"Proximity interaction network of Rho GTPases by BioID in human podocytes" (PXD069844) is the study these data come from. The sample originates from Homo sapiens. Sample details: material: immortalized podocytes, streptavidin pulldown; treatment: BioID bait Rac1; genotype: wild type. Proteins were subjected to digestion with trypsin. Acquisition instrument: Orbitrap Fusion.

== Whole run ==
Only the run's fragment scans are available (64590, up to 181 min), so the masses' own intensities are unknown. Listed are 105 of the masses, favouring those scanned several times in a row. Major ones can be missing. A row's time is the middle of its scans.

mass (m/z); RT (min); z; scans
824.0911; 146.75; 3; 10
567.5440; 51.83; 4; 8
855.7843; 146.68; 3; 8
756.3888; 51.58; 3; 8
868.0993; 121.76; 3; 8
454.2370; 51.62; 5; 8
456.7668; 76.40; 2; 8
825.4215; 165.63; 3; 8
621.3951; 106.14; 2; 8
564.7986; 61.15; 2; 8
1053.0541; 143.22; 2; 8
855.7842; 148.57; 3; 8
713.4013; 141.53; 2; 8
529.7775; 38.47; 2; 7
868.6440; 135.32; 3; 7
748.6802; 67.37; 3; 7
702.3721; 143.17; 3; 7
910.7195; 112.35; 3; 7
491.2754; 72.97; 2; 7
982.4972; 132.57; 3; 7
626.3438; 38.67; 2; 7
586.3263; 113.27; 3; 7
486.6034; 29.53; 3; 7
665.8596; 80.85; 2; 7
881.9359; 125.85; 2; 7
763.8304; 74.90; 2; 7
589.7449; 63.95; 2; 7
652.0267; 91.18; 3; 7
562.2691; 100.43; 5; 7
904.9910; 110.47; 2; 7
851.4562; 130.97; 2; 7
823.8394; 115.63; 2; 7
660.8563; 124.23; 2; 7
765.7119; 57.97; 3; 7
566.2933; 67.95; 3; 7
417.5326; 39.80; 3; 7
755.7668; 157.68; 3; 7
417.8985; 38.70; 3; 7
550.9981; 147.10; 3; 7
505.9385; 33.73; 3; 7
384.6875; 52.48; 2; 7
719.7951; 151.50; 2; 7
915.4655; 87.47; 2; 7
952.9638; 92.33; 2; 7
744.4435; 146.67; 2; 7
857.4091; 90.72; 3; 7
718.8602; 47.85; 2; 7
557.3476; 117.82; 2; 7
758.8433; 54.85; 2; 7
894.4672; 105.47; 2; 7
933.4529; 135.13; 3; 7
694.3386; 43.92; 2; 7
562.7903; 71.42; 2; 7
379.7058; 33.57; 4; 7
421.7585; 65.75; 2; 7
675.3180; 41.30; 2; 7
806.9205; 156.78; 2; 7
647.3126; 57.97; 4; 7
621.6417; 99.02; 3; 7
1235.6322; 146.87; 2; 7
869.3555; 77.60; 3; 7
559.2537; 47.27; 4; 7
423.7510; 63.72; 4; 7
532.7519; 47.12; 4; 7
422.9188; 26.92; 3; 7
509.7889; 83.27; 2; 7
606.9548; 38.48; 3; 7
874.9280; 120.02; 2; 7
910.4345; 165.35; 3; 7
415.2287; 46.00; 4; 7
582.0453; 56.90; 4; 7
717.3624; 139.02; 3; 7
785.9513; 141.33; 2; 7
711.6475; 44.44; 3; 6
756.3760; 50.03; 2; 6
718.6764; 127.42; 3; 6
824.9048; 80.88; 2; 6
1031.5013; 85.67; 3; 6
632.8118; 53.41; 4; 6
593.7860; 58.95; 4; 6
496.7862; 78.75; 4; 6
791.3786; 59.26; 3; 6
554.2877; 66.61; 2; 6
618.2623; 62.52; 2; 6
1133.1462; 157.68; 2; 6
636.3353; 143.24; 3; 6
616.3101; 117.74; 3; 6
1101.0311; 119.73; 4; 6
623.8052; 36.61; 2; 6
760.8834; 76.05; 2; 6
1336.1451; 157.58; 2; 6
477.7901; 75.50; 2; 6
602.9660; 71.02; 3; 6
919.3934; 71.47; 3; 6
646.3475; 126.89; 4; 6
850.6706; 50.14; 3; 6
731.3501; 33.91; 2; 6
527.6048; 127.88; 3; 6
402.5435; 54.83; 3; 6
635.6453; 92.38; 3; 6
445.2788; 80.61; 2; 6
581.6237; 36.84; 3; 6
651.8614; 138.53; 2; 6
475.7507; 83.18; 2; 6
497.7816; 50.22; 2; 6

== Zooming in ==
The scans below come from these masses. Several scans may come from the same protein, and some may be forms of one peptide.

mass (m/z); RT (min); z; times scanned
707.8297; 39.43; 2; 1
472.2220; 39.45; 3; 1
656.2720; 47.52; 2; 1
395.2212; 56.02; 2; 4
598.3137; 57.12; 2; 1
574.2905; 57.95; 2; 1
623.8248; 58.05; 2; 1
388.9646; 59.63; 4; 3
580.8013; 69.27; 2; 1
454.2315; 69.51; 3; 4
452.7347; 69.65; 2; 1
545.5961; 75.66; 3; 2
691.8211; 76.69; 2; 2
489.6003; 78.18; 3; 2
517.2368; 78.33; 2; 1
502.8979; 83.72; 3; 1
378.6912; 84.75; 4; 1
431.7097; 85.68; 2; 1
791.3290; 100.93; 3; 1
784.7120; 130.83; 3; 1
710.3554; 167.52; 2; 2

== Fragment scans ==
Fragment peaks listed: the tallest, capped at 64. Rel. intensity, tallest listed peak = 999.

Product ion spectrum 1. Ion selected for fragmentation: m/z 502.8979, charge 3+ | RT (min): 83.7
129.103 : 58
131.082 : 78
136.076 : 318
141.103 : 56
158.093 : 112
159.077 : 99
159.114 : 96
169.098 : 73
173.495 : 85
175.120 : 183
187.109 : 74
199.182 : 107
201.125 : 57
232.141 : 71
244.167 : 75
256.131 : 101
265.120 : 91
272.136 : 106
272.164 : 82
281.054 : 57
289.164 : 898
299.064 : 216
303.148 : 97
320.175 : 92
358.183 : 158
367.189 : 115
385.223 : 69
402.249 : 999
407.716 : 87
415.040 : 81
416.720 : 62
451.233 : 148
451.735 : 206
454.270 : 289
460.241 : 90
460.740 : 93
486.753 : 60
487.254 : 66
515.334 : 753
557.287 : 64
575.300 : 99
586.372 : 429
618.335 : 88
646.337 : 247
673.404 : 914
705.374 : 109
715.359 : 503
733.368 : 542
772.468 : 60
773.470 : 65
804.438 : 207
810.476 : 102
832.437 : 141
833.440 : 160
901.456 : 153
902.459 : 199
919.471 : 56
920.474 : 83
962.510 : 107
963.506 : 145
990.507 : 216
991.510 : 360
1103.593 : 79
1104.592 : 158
Ions assigned: y1-H2O+ at 129.103, immonium Y at 136.076, y2-NH3+ at 201.125, a2+ at 265.120
Proposed peptide: YEEVC[+58.0055]EEVLHAK [0.60]; alternatively IIAM[+15.9949]C[+58.0055]GDYYIGGR with an M+1 precursor [0.10]
The evidence is split between these peptides.
Source protein: Uveal autoantigen with coiled-coil domains and ankyrin repeats (UACA, Q9BZF9), if the peptide is right

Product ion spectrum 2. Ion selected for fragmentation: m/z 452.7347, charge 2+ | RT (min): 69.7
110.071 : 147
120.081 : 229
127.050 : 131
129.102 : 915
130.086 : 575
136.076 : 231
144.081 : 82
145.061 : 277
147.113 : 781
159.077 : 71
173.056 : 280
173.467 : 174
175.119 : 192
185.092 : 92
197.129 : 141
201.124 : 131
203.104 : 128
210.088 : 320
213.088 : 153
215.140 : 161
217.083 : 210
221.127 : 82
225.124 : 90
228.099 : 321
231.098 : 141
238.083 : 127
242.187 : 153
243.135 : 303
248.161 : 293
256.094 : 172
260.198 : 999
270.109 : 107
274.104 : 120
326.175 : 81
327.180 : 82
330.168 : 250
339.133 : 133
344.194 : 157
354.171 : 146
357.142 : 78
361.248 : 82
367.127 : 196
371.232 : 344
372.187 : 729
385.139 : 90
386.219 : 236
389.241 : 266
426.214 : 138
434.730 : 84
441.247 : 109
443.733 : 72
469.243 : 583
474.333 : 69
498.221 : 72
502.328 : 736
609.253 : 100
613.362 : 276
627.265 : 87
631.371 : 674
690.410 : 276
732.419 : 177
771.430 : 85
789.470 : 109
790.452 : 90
Ions assigned: y1-H2O+ at 129.102, y1-NH3+ at 130.086, a2+ at 145.061, y1+ at 147.113, int. GT at 159.077, b2+ at 173.056, int. TE-CO at 203.104, int. TE-H2O at 213.088, int. EL-CO at 215.140, int. EL-H2O at 225.124, int. TE at 231.098, y2-H2O+ at 242.187, int. EL at 243.135, b3-H2O+ at 256.094, y2+ at 260.198, b3+ at 274.104, y3-H2O+ at 371.232, b4-H2O+ at 385.139, y7-H2O++ at 386.219, y3+ at 389.241, parent-H2O++ at 443.733, b5-H2O+ at 498.221, y4+ at 502.328, y5-H2O+ at 613.362, b6-H2O+ at 627.265, y5+ at 631.371, y6+ at 732.419, y7-H2O+ at 771.430
Proposed peptide: DGTELELK [0.99]
Source protein: Delta(14)-sterol reductase LBR (LBR, Q14739)

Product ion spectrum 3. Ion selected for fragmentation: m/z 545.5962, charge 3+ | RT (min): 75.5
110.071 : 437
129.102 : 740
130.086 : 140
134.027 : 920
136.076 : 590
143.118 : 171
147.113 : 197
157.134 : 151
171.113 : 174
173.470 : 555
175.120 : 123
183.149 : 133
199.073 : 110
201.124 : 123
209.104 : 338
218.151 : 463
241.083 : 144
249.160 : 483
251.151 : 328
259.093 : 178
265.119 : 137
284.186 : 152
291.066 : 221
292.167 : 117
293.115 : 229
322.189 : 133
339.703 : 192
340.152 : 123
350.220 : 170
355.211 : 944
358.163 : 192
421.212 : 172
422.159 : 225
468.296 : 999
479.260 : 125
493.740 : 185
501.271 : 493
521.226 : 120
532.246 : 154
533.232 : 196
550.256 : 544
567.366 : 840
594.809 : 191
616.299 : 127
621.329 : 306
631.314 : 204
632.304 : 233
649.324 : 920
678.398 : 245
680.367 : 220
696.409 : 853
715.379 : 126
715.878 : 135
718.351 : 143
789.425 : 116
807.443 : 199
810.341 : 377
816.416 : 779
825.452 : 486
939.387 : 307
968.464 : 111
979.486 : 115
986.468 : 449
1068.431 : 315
Ions assigned: immonium H at 110.071, y1-H2O+ at 129.102, y1-NH3+ at 130.086, immonium Y at 136.076, y1+ at 147.113, y2-NH3+ at 201.124, int. HA at 209.104, y2+ at 218.151, int. EE-H2O at 241.083, int. LH at 251.151, int. EE at 259.093, int. YE-CO at 265.119, y5++ at 284.186, int. C[+58.0055]E at 291.066, b2+ at 292.167, int. YE at 293.115, int. LHA at 322.189, y6-H2O++ at 339.703, int. EEV-H2O at 340.152, int. VLH at 350.220, y3+ at 355.211, int. EEV at 358.163, b3+ at 421.212, int. YEE at 422.159, y4+ at 468.296, y8++ at 493.740, int. YEEV at 521.226, b4-H2O+ at 532.246, b4-NH3+ at 533.232, b4+ at 550.256, y5+ at 567.366, a5+ at 621.329, b5-H2O+ at 631.314, b5-NH3+ at 632.304, b5+ at 649.324, y6-H2O+ at 678.398, y6+ at 696.409, y7-H2O+ at 807.443, b6+ at 810.341, y7+ at 825.452, b7+ at 939.387, y8-H2O+ at 968.464, y8+ at 986.468, b8+ at 1068.431
Proposed peptide: KYEEVC[+58.0055]EEVLHAK [0.99]
Source protein: Uveal autoantigen with coiled-coil domains and ankyrin repeats (UACA, Q9BZF9)

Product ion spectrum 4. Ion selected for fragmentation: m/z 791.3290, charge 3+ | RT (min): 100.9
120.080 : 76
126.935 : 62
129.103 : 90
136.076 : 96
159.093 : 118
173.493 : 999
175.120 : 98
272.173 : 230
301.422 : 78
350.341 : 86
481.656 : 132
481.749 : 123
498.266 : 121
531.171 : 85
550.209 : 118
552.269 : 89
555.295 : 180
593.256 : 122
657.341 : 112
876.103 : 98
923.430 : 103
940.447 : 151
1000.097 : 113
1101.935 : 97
Ions assigned: immonium W at 159.093, y1+ at 175.120, y2+ at 272.173, y4+ at 498.266, y5+ at 555.295, y10++ at 593.256
Proposed peptide: ATGQVC[+58.0055]HALC[+58.0055]SPEGC[+58.0055]WGPEPR [0.90]
Source protein: Epidermal growth factor receptor (EGFR, P00533)

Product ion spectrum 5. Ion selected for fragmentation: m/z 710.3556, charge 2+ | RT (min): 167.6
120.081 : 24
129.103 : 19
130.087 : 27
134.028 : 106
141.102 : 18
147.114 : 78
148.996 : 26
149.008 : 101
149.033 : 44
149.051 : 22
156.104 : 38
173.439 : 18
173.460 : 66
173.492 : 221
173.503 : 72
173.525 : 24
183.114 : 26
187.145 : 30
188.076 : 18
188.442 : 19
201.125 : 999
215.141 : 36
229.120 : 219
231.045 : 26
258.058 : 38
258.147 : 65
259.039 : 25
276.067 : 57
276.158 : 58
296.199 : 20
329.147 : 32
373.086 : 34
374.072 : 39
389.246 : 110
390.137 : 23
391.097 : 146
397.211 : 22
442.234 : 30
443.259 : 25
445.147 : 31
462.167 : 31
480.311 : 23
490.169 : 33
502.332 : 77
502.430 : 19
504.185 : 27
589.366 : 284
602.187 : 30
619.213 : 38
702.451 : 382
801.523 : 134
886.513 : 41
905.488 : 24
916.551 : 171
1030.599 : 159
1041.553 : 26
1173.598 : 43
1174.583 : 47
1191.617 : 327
Ions assigned: y1-H2O+ at 129.103, y1-NH3+ at 130.087, y1+ at 147.114, a2+ at 201.125, b2+ at 229.120, y2-H2O+ at 258.147, int. C[+58.0055]N at 276.067, y2+ at 276.158, y3+ at 389.246, b3+ at 390.137, int. C[+58.0055]ND at 391.097, int. NDVL at 442.234, int. SLLE at 443.259, int. C[+58.0055]NDV at 490.169, y4+ at 502.332, b4+ at 504.185, y5+ at 589.366, b5-NH3+ at 602.187, b5+ at 619.213, y6+ at 702.451, y7+ at 801.523, y8+ at 916.551, y9+ at 1030.599, y10-H2O+ at 1173.598, y10-NH3+ at 1174.583, y10+ at 1191.617
Proposed peptide: DIC[+58.0055]NDVLSLLEK [0.99]
Source protein: 14-3-3 protein zeta/delta (YWHAZ, P63104)

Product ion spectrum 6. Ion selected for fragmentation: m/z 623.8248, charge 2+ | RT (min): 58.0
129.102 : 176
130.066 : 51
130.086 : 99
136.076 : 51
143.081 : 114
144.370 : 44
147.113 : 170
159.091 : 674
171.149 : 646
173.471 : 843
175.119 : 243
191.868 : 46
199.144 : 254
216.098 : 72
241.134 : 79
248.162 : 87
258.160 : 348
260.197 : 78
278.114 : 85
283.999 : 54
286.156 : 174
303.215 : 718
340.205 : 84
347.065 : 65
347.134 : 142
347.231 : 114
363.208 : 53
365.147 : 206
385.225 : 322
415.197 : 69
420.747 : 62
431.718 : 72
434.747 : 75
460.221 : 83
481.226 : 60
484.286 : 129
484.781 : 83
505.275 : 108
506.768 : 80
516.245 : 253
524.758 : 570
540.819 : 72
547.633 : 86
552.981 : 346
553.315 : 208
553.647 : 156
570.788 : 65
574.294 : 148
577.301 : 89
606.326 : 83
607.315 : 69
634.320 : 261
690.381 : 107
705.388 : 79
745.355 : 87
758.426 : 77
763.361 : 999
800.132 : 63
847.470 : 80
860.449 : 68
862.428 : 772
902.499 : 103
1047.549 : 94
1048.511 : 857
Ions assigned: immonium W at 159.091, a2+ at 171.149, y1+ at 175.119, b2+ at 199.144, int. VW-CO at 258.160, int. VW at 286.156, y2+ at 303.215, b3+ at 385.225, int. WVE at 415.197, y7++ at 431.718, y4+ at 505.275, y8-NH3++ at 516.245, y8++ at 524.758, y9++ at 574.294, y5+ at 634.320, y6-H2O+ at 745.355, y6+ at 763.361, y7+ at 862.428, y8+ at 1048.511
Proposed peptide: VVWVEESDKR [0.99]
Source protein: ATP-dependent RNA helicase DDX3X (DDX3X, O00571)

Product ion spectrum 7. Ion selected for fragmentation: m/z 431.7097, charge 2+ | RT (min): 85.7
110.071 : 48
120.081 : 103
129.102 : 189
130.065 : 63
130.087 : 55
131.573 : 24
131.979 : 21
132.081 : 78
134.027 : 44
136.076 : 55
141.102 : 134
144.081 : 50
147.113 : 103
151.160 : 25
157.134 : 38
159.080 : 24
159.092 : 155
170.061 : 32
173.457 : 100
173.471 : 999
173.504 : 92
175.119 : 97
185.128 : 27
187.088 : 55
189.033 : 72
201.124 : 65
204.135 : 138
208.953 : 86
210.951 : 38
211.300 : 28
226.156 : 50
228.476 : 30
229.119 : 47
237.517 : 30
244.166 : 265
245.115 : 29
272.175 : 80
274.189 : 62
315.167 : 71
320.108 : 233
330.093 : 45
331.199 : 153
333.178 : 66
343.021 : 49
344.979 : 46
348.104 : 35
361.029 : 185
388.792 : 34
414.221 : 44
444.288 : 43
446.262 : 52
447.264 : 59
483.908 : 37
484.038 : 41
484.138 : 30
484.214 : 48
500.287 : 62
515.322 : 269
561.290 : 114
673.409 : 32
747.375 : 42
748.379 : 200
Ions assigned: y1-H2O+ at 129.102, y1-NH3+ at 130.087, a1+ at 134.027, y1+ at 147.113, immonium W at 159.092, y2-H2O+ at 226.156, y2+ at 244.166, a2+ at 320.108, b2-H2O+ at 330.093, y3+ at 331.199, b2+ at 348.104, y4+ at 444.288, y5+ at 515.322
Proposed peptide: C[+58.0055]WALSPK [0.98]
Source protein: Inactive tyrosine-protein kinase 7 (PTK7, Q13308)

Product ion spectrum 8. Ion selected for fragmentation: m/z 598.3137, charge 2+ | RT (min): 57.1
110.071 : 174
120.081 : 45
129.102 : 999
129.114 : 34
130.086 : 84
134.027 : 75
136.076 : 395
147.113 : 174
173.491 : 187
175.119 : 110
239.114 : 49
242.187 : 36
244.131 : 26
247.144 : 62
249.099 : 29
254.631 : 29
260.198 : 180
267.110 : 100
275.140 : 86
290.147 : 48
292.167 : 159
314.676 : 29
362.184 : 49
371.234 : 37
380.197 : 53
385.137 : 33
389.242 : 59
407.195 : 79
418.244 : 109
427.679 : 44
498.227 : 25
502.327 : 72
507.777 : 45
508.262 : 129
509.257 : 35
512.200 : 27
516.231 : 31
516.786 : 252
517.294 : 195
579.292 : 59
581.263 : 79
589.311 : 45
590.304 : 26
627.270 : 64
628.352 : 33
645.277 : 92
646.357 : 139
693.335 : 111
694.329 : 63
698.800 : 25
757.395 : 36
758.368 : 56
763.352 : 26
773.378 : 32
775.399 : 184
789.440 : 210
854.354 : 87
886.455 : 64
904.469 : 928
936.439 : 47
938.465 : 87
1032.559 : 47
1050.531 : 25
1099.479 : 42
Compared with scan 2, the neutral mass is about 291.16 Da heavier. The peaks in common include that scan's y1+, y2+, y3+ and y4+.
Ions assigned: y1-H2O+ at 129.102, y1-NH3+ at 130.086, immonium Y at 136.076, y1+ at 147.113, y2-H2O+ at 242.187, int. KD at 244.131, y2+ at 260.198, b2-NH3+ at 275.140, b2+ at 292.167, y3-H2O+ at 371.234, y3+ at 389.242, b3+ at 407.195, y4+ at 502.327, y9-H2O++ at 507.777, y9++ at 516.786, parent-H2O++ at 589.311, y7+ at 789.440, y8-H2O+ at 886.455, y8+ at 904.469, b8+ at 936.439, y9+ at 1032.559
Proposed peptide: YKDGTELELK [0.99]
Source protein: Delta(14)-sterol reductase LBR (LBR, Q14739)
Further peaks fit a co-eluting peptide: HELQANC[+58.0055]YEEVKDR (3+, m/z 597.94): y1+ at 175.119, b2+ at 267.110, y2+ at 290.147, b3+ at 380.197, y3+ at 418.244, b5+ at 579.292, y5+ at 646.357, b6+ at 693.335, y6+ at 775.399, b7+ at 854.354, y7+ at 938.465, y8+ at 1099.479

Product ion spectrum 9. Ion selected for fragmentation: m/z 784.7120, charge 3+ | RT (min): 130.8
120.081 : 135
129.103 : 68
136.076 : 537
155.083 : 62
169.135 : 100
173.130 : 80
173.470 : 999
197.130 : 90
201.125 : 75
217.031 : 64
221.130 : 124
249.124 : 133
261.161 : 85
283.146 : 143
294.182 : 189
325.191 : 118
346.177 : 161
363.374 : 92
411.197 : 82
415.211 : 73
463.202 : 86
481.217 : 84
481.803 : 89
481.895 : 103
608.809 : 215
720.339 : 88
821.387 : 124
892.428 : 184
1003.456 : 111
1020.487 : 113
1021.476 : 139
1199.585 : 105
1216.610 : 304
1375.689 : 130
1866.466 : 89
Ions assigned: none made
Proposed peptide: no peptide assigned

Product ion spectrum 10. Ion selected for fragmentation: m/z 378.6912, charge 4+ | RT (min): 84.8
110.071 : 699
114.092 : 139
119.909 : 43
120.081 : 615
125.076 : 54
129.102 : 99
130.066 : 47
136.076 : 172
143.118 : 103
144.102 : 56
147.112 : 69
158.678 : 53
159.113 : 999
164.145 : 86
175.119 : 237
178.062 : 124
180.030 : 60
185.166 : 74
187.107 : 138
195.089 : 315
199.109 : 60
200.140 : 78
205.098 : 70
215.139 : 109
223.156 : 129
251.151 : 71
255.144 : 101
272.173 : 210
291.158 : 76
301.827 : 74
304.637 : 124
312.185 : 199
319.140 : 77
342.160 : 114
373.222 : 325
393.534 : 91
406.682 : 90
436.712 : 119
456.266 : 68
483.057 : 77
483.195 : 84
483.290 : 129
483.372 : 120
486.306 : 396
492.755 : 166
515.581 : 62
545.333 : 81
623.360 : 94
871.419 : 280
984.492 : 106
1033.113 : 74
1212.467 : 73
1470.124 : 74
Ions assigned: immonium H at 110.071, immonium F at 120.081, a2+ at 159.113, y1+ at 175.119, b2+ at 187.107, int. GH at 195.089, int. TP at 199.109, int. FG at 205.098, int. LT at 215.139, int. HI-CO at 223.156, int. HI at 251.151, y2-NH3+ at 255.144, y2+ at 272.173, y5++ at 312.185, int. FGH at 342.160, y3+ at 373.222, y10+++ at 393.534, y4+ at 486.306, y8++ at 492.755, y5+ at 623.360, y7+ at 871.419, y8+ at 984.492
Proposed peptide: SVFGHIC[+58.0055]SHLTPR [0.99]
Source protein: Myb-binding protein 1A (MYBBP1A, Q9BQG0)

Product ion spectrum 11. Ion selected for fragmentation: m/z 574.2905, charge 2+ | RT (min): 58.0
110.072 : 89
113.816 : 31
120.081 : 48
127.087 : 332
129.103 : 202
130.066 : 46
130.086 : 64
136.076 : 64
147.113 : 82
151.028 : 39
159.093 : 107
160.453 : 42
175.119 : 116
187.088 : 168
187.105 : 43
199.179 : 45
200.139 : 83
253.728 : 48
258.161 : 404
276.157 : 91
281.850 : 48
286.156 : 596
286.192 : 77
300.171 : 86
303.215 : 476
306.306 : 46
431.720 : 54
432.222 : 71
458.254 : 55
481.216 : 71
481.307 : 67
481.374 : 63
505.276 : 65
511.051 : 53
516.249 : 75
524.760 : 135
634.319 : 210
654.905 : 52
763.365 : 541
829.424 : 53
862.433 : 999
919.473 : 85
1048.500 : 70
Against scan 6, this peptide measures about 99.07 Da lighter. Shared peaks include scan 6's y1+, y2+, y4+, y5+, y6+, y7+, y7++ and y8++. Moved by the same mass: that scan's b3+ to 286.156 (b2+ here).
Ions assigned: immonium W at 159.093, y1+ at 175.119, a2+ at 258.161, b2+ at 286.156, y2-NH3+ at 286.192, y2+ at 303.215, y7++ at 431.720, y4+ at 505.276, y8-NH3++ at 516.249, y8++ at 524.760, y5+ at 634.319, y6+ at 763.365, y7+ at 862.433
Proposed peptide: VWVEESDKR [0.99]
Source protein: ATP-dependent RNA helicase DDX3X (DDX3X, O00571)

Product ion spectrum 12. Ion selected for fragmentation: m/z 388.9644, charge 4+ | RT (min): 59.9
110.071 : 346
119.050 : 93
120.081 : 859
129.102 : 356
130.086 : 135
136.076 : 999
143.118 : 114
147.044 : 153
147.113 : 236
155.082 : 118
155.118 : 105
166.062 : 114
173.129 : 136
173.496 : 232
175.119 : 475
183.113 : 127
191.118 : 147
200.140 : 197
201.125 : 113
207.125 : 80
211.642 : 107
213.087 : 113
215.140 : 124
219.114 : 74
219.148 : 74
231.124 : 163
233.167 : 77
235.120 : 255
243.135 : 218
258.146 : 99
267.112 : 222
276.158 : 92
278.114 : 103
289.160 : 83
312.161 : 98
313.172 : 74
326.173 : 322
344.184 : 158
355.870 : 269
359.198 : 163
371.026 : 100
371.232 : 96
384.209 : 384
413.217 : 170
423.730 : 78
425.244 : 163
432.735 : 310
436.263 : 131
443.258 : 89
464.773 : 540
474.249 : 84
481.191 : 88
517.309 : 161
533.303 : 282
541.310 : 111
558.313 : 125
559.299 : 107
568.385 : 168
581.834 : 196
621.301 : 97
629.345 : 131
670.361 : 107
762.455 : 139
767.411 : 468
Ions assigned: immonium H at 110.071, immonium F at 120.081, y1-H2O+ at 129.102, y1-NH3+ at 130.086, y1+ at 147.113, a2+ at 215.140, b2+ at 243.135, y2-H2O+ at 258.146, y2+ at 276.158, b3-H2O+ at 326.173, b3+ at 344.184, y6++ at 384.209, y3+ at 413.217, y7-H2O++ at 423.730, b4-H2O+ at 425.244, y7++ at 432.735, b4+ at 443.258, y4+ at 541.310, int. PEKHE at 621.301, y5+ at 670.361, y6+ at 767.411
Proposed peptide: LETVFVPPEKHEK [0.99]
Source protein: Uveal autoantigen with coiled-coil domains and ankyrin repeats (UACA, Q9BZF9)

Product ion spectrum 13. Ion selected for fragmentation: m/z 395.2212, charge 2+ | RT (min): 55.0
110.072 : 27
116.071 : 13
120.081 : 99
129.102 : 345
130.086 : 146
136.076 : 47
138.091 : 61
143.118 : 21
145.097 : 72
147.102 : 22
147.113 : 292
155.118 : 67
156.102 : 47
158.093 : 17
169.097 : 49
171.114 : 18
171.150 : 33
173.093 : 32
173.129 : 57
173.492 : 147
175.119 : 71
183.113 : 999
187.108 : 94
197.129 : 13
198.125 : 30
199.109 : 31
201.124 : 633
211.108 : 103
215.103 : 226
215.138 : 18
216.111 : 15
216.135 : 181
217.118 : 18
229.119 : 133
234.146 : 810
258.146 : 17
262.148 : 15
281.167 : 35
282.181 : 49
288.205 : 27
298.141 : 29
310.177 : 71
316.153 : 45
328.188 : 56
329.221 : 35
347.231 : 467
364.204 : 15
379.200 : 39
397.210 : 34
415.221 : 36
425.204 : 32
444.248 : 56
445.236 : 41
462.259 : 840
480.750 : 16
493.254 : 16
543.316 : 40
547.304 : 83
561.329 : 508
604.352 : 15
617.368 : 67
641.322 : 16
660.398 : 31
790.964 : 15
Ions assigned: y1-H2O+ at 129.102, y1-NH3+ at 130.086, y1+ at 147.113, int. VD-CO at 187.108, a2+ at 201.124, b2-H2O+ at 211.108, int. VD at 215.103, y2-H2O+ at 216.135, y2-NH3+ at 217.118, b2+ at 229.119, y2+ at 234.146, y5++ at 281.167, int. DLS-H2O at 298.141, b3-H2O+ at 310.177, int. DLS at 316.153, b3+ at 328.188, y3-H2O+ at 329.221, y3+ at 347.231, int. VDLS at 415.221, b4-H2O+ at 425.204, y4-H2O+ at 444.248, y4-NH3+ at 445.236, y4+ at 462.259, y5-H2O+ at 543.316, y5+ at 561.329, y6+ at 660.398
Proposed peptide: EVVDLSK [0.99]
Source protein: Uveal autoantigen with coiled-coil domains and ankyrin repeats (UACA, Q9BZF9)

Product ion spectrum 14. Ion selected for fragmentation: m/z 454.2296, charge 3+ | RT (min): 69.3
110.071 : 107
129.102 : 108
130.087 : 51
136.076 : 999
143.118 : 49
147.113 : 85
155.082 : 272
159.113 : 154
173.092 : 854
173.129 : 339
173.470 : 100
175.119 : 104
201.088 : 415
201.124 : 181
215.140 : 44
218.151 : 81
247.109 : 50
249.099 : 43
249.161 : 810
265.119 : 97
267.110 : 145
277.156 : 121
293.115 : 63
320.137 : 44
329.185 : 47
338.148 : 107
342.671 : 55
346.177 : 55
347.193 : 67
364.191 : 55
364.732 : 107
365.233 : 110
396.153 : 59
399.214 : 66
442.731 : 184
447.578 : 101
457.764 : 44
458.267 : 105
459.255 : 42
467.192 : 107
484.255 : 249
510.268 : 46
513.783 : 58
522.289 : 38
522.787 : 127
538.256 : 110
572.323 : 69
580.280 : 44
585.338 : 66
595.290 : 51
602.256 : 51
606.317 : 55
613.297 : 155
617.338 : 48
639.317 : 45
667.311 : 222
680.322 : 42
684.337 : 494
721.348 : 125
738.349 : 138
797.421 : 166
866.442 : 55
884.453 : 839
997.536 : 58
Ions assigned: immonium H at 110.071, y1-H2O+ at 129.102, y1-NH3+ at 130.087, immonium Y at 136.076, y1+ at 147.113, a2+ at 173.092, b2+ at 201.088, y2-NH3+ at 201.124, y2+ at 218.151, int. EH-H2O at 249.099, int. YI-CO at 249.161, int. EY-CO at 265.119, int. EH at 267.110, int. YI at 277.156, int. EY at 293.115, int. AEH-H2O at 320.137, y3-H2O+ at 329.185, int. AEH at 338.148, y6++ at 342.671, int. YIS-H2O at 346.177, y3+ at 347.193, int. YIS at 364.191, int. EHE at 396.153, y7++ at 399.214, y8++ at 442.731, int. AEHE at 467.192, y4+ at 484.255, y5-H2O+ at 595.290, y5+ at 613.297, y6-NH3+ at 667.311, y6+ at 684.337, y7+ at 797.421, y8-H2O+ at 866.442, y8+ at 884.453, y9+ at 997.536
Proposed peptide: AEYISLAEHEAK [0.99]
Source protein: Uveal autoantigen with coiled-coil domains and ankyrin repeats (UACA, Q9BZF9)

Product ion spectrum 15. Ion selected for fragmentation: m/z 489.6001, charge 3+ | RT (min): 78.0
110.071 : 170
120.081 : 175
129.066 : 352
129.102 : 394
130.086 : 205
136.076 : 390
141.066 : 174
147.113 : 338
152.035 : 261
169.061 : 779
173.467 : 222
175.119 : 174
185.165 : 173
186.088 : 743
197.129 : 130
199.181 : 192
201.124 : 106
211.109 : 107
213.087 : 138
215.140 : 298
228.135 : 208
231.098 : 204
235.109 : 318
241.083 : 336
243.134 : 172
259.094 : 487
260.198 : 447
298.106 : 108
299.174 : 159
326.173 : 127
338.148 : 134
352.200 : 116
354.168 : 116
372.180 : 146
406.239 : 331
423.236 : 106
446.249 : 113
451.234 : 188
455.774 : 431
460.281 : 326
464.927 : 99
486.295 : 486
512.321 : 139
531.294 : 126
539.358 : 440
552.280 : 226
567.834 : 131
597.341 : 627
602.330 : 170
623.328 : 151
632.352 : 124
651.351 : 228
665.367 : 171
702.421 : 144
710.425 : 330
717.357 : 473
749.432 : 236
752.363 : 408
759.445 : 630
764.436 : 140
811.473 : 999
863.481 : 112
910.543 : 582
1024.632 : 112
Ions assigned: immonium H at 110.071, y1-H2O+ at 129.102, y1-NH3+ at 130.086, y1+ at 147.113, b2-NH3+ at 169.061, b2+ at 186.088, int. TL-H2O at 197.129, int. VT at 201.124, int. TL at 215.140, int. EE-CO at 231.098, int. EE-H2O at 241.083, int. EI at 243.134, int. EE at 259.094, y2+ at 260.198, b3-NH3+ at 298.106, y5++ at 299.174, int. HAE at 338.148, int. TLH at 352.200, int. EEI-H2O at 354.168, int. EEI at 372.180, y7++ at 406.239, int. TLHA at 423.236, int. LHAE at 451.234, y8++ at 455.774, y4+ at 460.281, y9++ at 512.321, y10-H2O++ at 567.834, y5+ at 597.341, y11-H2O++ at 632.352, y6+ at 710.425, y7+ at 811.473, y8+ at 910.543
Proposed peptide: GQEEIVTLHAEIK [0.99]
Source protein: Uveal autoantigen with coiled-coil domains and ankyrin repeats (UACA, Q9BZF9)

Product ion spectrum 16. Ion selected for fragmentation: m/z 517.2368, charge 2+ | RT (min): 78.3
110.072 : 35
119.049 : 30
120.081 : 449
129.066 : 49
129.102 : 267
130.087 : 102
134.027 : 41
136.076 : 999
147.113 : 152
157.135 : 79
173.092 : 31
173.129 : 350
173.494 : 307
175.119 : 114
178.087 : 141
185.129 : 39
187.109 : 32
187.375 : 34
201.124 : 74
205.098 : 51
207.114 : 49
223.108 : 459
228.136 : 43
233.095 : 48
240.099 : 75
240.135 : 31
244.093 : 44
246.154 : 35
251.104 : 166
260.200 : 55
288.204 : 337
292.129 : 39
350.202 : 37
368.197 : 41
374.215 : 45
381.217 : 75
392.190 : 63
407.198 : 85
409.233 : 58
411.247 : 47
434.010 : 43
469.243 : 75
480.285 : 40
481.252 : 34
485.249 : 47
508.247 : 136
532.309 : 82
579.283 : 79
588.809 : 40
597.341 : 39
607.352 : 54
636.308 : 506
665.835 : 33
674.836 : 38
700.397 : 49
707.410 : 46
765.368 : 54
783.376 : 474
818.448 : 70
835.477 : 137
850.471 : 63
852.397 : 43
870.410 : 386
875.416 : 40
Ions assigned: immonium F at 120.081, int. GA at 129.066, y1-H2O+ at 129.102, y1-NH3+ at 130.087, immonium Y at 136.076, y1+ at 147.113, int. AT at 173.092, int. FG at 205.098, a2+ at 223.108, b2-H2O+ at 233.095, b2+ at 251.104, int. SFG at 292.129, y7++ at 392.190, y3+ at 407.198, y4+ at 508.247, y5+ at 579.283, y6+ at 636.308, y7-H2O+ at 765.368, y7+ at 783.376, y8-H2O+ at 852.397, y8+ at 870.410
Proposed peptide: YSFGATC[+58.0055]VK [0.99]
Source protein: Epidermal growth factor receptor (EGFR, P00533)

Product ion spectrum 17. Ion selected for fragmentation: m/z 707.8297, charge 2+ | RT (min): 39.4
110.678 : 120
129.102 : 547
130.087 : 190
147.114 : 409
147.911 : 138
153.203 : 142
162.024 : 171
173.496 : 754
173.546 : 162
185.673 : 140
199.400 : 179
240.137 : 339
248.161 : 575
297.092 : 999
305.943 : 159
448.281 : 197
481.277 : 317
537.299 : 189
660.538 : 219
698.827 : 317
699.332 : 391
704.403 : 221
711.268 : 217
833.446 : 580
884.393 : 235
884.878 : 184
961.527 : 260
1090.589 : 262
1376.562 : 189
Ions assigned: y1-H2O+ at 129.102, y1-NH3+ at 130.087, y1+ at 147.114, y2+ at 248.161, a2+ at 297.092, y4+ at 448.281, y8++ at 481.277, parent-H2O++ at 698.827, parent-NH3++ at 699.332, y6+ at 704.403, b5+ at 711.268, y7+ at 833.446, y8+ at 961.527, y9+ at 1090.589
Proposed peptide: C[+58.0055]YEKEQQTVTK [0.99]
Source protein: Uveal autoantigen with coiled-coil domains and ankyrin repeats (UACA, Q9BZF9)

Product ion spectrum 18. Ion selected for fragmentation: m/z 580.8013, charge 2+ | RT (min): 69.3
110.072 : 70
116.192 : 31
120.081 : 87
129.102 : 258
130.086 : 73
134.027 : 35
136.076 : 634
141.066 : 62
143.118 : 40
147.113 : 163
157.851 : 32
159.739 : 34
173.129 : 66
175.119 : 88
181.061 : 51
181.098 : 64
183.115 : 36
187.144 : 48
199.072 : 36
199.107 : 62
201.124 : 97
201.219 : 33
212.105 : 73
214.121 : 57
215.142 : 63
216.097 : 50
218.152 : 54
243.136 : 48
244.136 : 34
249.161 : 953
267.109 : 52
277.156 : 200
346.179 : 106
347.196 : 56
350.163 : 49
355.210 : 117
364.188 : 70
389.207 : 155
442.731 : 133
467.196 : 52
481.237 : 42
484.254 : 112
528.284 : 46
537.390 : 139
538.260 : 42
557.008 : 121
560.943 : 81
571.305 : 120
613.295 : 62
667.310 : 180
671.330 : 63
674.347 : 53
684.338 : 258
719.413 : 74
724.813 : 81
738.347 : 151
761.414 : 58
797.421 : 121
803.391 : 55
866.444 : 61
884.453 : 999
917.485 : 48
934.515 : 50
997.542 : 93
Relative to scan 14, this peptide measures about 200.08 Da lighter. Recurring here: scan 14's y3+, y4+, y5+, y6+, y7+, y8+, y8++ and y9+.
Ions assigned: immonium H at 110.072, y1-H2O+ at 129.102, y1-NH3+ at 130.086, immonium Y at 136.076, y1+ at 147.113, y2-NH3+ at 201.124, y2+ at 218.152, a2+ at 249.161, int. EH at 267.109, b2+ at 277.156, b3-H2O+ at 346.179, y3+ at 347.196, b3+ at 364.188, y8++ at 442.731, y4+ at 484.254, y5+ at 613.295, y6-NH3+ at 667.310, y6+ at 684.338, y7+ at 797.421, y8-H2O+ at 866.444, y8+ at 884.453, y9+ at 997.542
Proposed peptide: YISLAEHEAK [0.99]
Source protein: Uveal autoantigen with coiled-coil domains and ankyrin repeats (UACA, Q9BZF9)

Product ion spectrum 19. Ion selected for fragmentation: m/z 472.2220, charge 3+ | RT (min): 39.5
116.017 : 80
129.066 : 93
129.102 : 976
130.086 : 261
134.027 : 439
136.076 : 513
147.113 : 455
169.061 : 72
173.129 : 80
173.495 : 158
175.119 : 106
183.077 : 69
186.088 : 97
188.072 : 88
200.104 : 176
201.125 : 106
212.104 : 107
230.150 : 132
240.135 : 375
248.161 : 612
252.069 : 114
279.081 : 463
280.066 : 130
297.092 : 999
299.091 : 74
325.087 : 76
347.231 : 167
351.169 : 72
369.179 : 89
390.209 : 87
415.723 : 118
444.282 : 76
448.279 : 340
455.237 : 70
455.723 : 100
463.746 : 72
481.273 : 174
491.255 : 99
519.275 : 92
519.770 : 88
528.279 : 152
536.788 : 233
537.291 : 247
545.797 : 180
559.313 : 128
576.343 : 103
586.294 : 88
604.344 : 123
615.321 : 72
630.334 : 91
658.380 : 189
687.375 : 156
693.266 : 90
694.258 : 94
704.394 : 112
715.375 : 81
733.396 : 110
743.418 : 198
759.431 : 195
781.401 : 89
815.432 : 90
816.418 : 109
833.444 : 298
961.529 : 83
The same neutral mass as scan 17, in a different charge state and at about the same time. Shared peaks include scan 17's y1+, y2+, y4+, y6+, y7+, y8+ and y8++.
Ions assigned: y1-H2O+ at 129.102, y1-NH3+ at 130.086, a1+ at 134.027, immonium Y at 136.076, y1+ at 147.113, int. TV-CO at 173.129, int. TV at 201.125, y2-H2O+ at 230.150, y2+ at 248.161, a2+ at 297.092, b2+ at 325.087, y3+ at 347.231, y4+ at 448.279, y8++ at 481.273, y9-H2O++ at 536.788, y9-H2O++ iso1 at 537.291, y9++ at 545.797, y5-NH3+ at 559.313, y5+ at 576.343, y6-NH3+ at 687.375, b5-H2O+ at 693.266, y6+ at 704.394, y7-H2O+ at 815.432, y7-NH3+ at 816.418, y7+ at 833.444, y8+ at 961.529
Proposed peptide: C[+58.0055]YEKEQQTVTK [0.99]
Source protein: Uveal autoantigen with coiled-coil domains and ankyrin repeats (UACA, Q9BZF9)

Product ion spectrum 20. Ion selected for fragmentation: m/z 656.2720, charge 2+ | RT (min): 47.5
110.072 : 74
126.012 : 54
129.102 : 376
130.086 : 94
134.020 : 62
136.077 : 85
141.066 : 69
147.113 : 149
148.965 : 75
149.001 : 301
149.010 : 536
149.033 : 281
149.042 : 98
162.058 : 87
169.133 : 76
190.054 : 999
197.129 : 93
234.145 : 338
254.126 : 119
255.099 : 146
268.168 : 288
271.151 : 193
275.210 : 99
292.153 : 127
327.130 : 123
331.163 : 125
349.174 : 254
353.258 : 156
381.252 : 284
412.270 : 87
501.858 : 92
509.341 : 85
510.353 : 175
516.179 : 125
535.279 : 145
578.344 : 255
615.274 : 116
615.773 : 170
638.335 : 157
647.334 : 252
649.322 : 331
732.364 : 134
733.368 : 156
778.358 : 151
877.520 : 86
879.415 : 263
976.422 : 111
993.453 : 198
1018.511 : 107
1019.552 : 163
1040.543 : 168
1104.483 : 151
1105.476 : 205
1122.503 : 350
Ions assigned: y1-H2O+ at 129.102, y1-NH3+ at 130.086, y1+ at 147.113, a1+ at 162.058, b1+ at 190.054, y2+ at 234.145, b2-CH4SO+ at 255.099, y3-H2O+ at 331.163, y3+ at 349.174, b4-H2O+ at 516.179, y5+ at 535.279, y6+ at 649.322, y7+ at 778.358, y8+ at 879.415, y9-NH3+ at 976.422, y9+ at 993.453, y10-H2O+ at 1104.483, y10-NH3+ at 1105.476, y10+ at 1122.503
Proposed peptide: [+42.0106]-M[+15.9949]ENTENSVDSK [0.99]
Source protein: Caspase-3 (CASP3, P42574)

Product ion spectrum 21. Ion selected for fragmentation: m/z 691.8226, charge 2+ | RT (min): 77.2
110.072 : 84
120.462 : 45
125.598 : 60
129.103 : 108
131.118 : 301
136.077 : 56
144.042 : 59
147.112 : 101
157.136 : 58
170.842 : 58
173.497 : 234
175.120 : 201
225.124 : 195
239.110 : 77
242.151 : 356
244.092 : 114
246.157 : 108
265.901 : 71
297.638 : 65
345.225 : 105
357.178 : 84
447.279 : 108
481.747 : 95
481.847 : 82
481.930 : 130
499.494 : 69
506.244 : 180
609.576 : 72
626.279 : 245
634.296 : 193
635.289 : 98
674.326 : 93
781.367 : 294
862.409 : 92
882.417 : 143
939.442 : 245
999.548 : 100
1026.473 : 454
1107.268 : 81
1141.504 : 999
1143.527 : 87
Ions assigned: y1+ at 175.120, b2-NH3+ at 225.124, b2+ at 242.151, int. QD at 244.092, y2+ at 246.157, y3+ at 345.225, b3+ at 357.178, y4+ at 506.244, y11-H2O++ at 626.279, y5+ at 634.296, y11++ at 635.289, y6+ at 781.367, y7+ at 882.417, y8+ at 939.442, y9+ at 1026.473, y10+ at 1141.504
Proposed peptide: LQDSGTFQC[+58.0055]VAR [0.99]
Source protein: Inactive tyrosine-protein kinase 7 (PTK7, Q13308)

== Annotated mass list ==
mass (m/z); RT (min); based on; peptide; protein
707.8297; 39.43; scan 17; C[+58.0055]YEKEQQTVTK; UACA
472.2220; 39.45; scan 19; C[+58.0055]YEKEQQTVTK; UACA
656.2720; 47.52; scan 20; [+42.0106]-M[+15.9949]ENTENSVDSK; CASP3
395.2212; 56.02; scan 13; EVVDLSK; UACA
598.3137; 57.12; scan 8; YKDGTELELK; LBR
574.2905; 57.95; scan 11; VWVEESDKR; DDX3X
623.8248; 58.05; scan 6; VVWVEESDKR; DDX3X
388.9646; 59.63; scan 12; LETVFVPPEKHEK; UACA
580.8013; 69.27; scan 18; YISLAEHEAK; UACA
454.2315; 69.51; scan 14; AEYISLAEHEAK; UACA
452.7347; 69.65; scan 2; DGTELELK; LBR
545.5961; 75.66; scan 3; KYEEVC[+58.0055]EEVLHAK; UACA
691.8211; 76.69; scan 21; LQDSGTFQC[+58.0055]VAR; PTK7
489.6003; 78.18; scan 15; GQEEIVTLHAEIK; UACA
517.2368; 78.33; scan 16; YSFGATC[+58.0055]VK; EGFR
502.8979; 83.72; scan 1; YEEVC[+58.0055]EEVLHAK (uncertain); UACA, if the peptide is right
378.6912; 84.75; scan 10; SVFGHIC[+58.0055]SHLTPR; MYBBP1A
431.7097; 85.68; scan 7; C[+58.0055]WALSPK; PTK7
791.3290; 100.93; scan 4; ATGQVC[+58.0055]HALC[+58.0055]SPEGC[+58.0055]WGPEPR; EGFR
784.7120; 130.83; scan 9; unknown; -
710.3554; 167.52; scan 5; DIC[+58.0055]NDVLSLLEK; YWHAZ

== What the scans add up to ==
- Scans 2 and 8: 2 peptides of Delta(14)-sterol reductase LBR (LBR, Q14739). These scans cover residues 41-50 of its 615 residues.
- Scans 3, 12, 13, 14, 15, 17, 18 and 19: 7 peptides of Uveal autoantigen with coiled-coil domains and ankyrin repeats (UACA, Q9BZF9). These scans cover residues 799-811, 920-931, 956-968, 1141-1151, 1222-1228 and 1253-1265 of its 1416 residues. Scan 1 may belong here too.
- Scans 4 and 16: 2 peptides of Epidermal growth factor receptor (EGFR, P00533). These scans cover residues 285-293 and 501-521 of its 1210 residues.
- Scans 6 and 11: 2 peptides of ATP-dependent RNA helicase DDX3X (DDX3X, O00571). These scans cover residues 419-428 of its 662 residues.
- Scans 7 and 21: 2 peptides of Inactive tyrosine-protein kinase 7 (PTK7, Q13308). These scans cover residues 93-104 and 1043-1049 of its 1070 residues.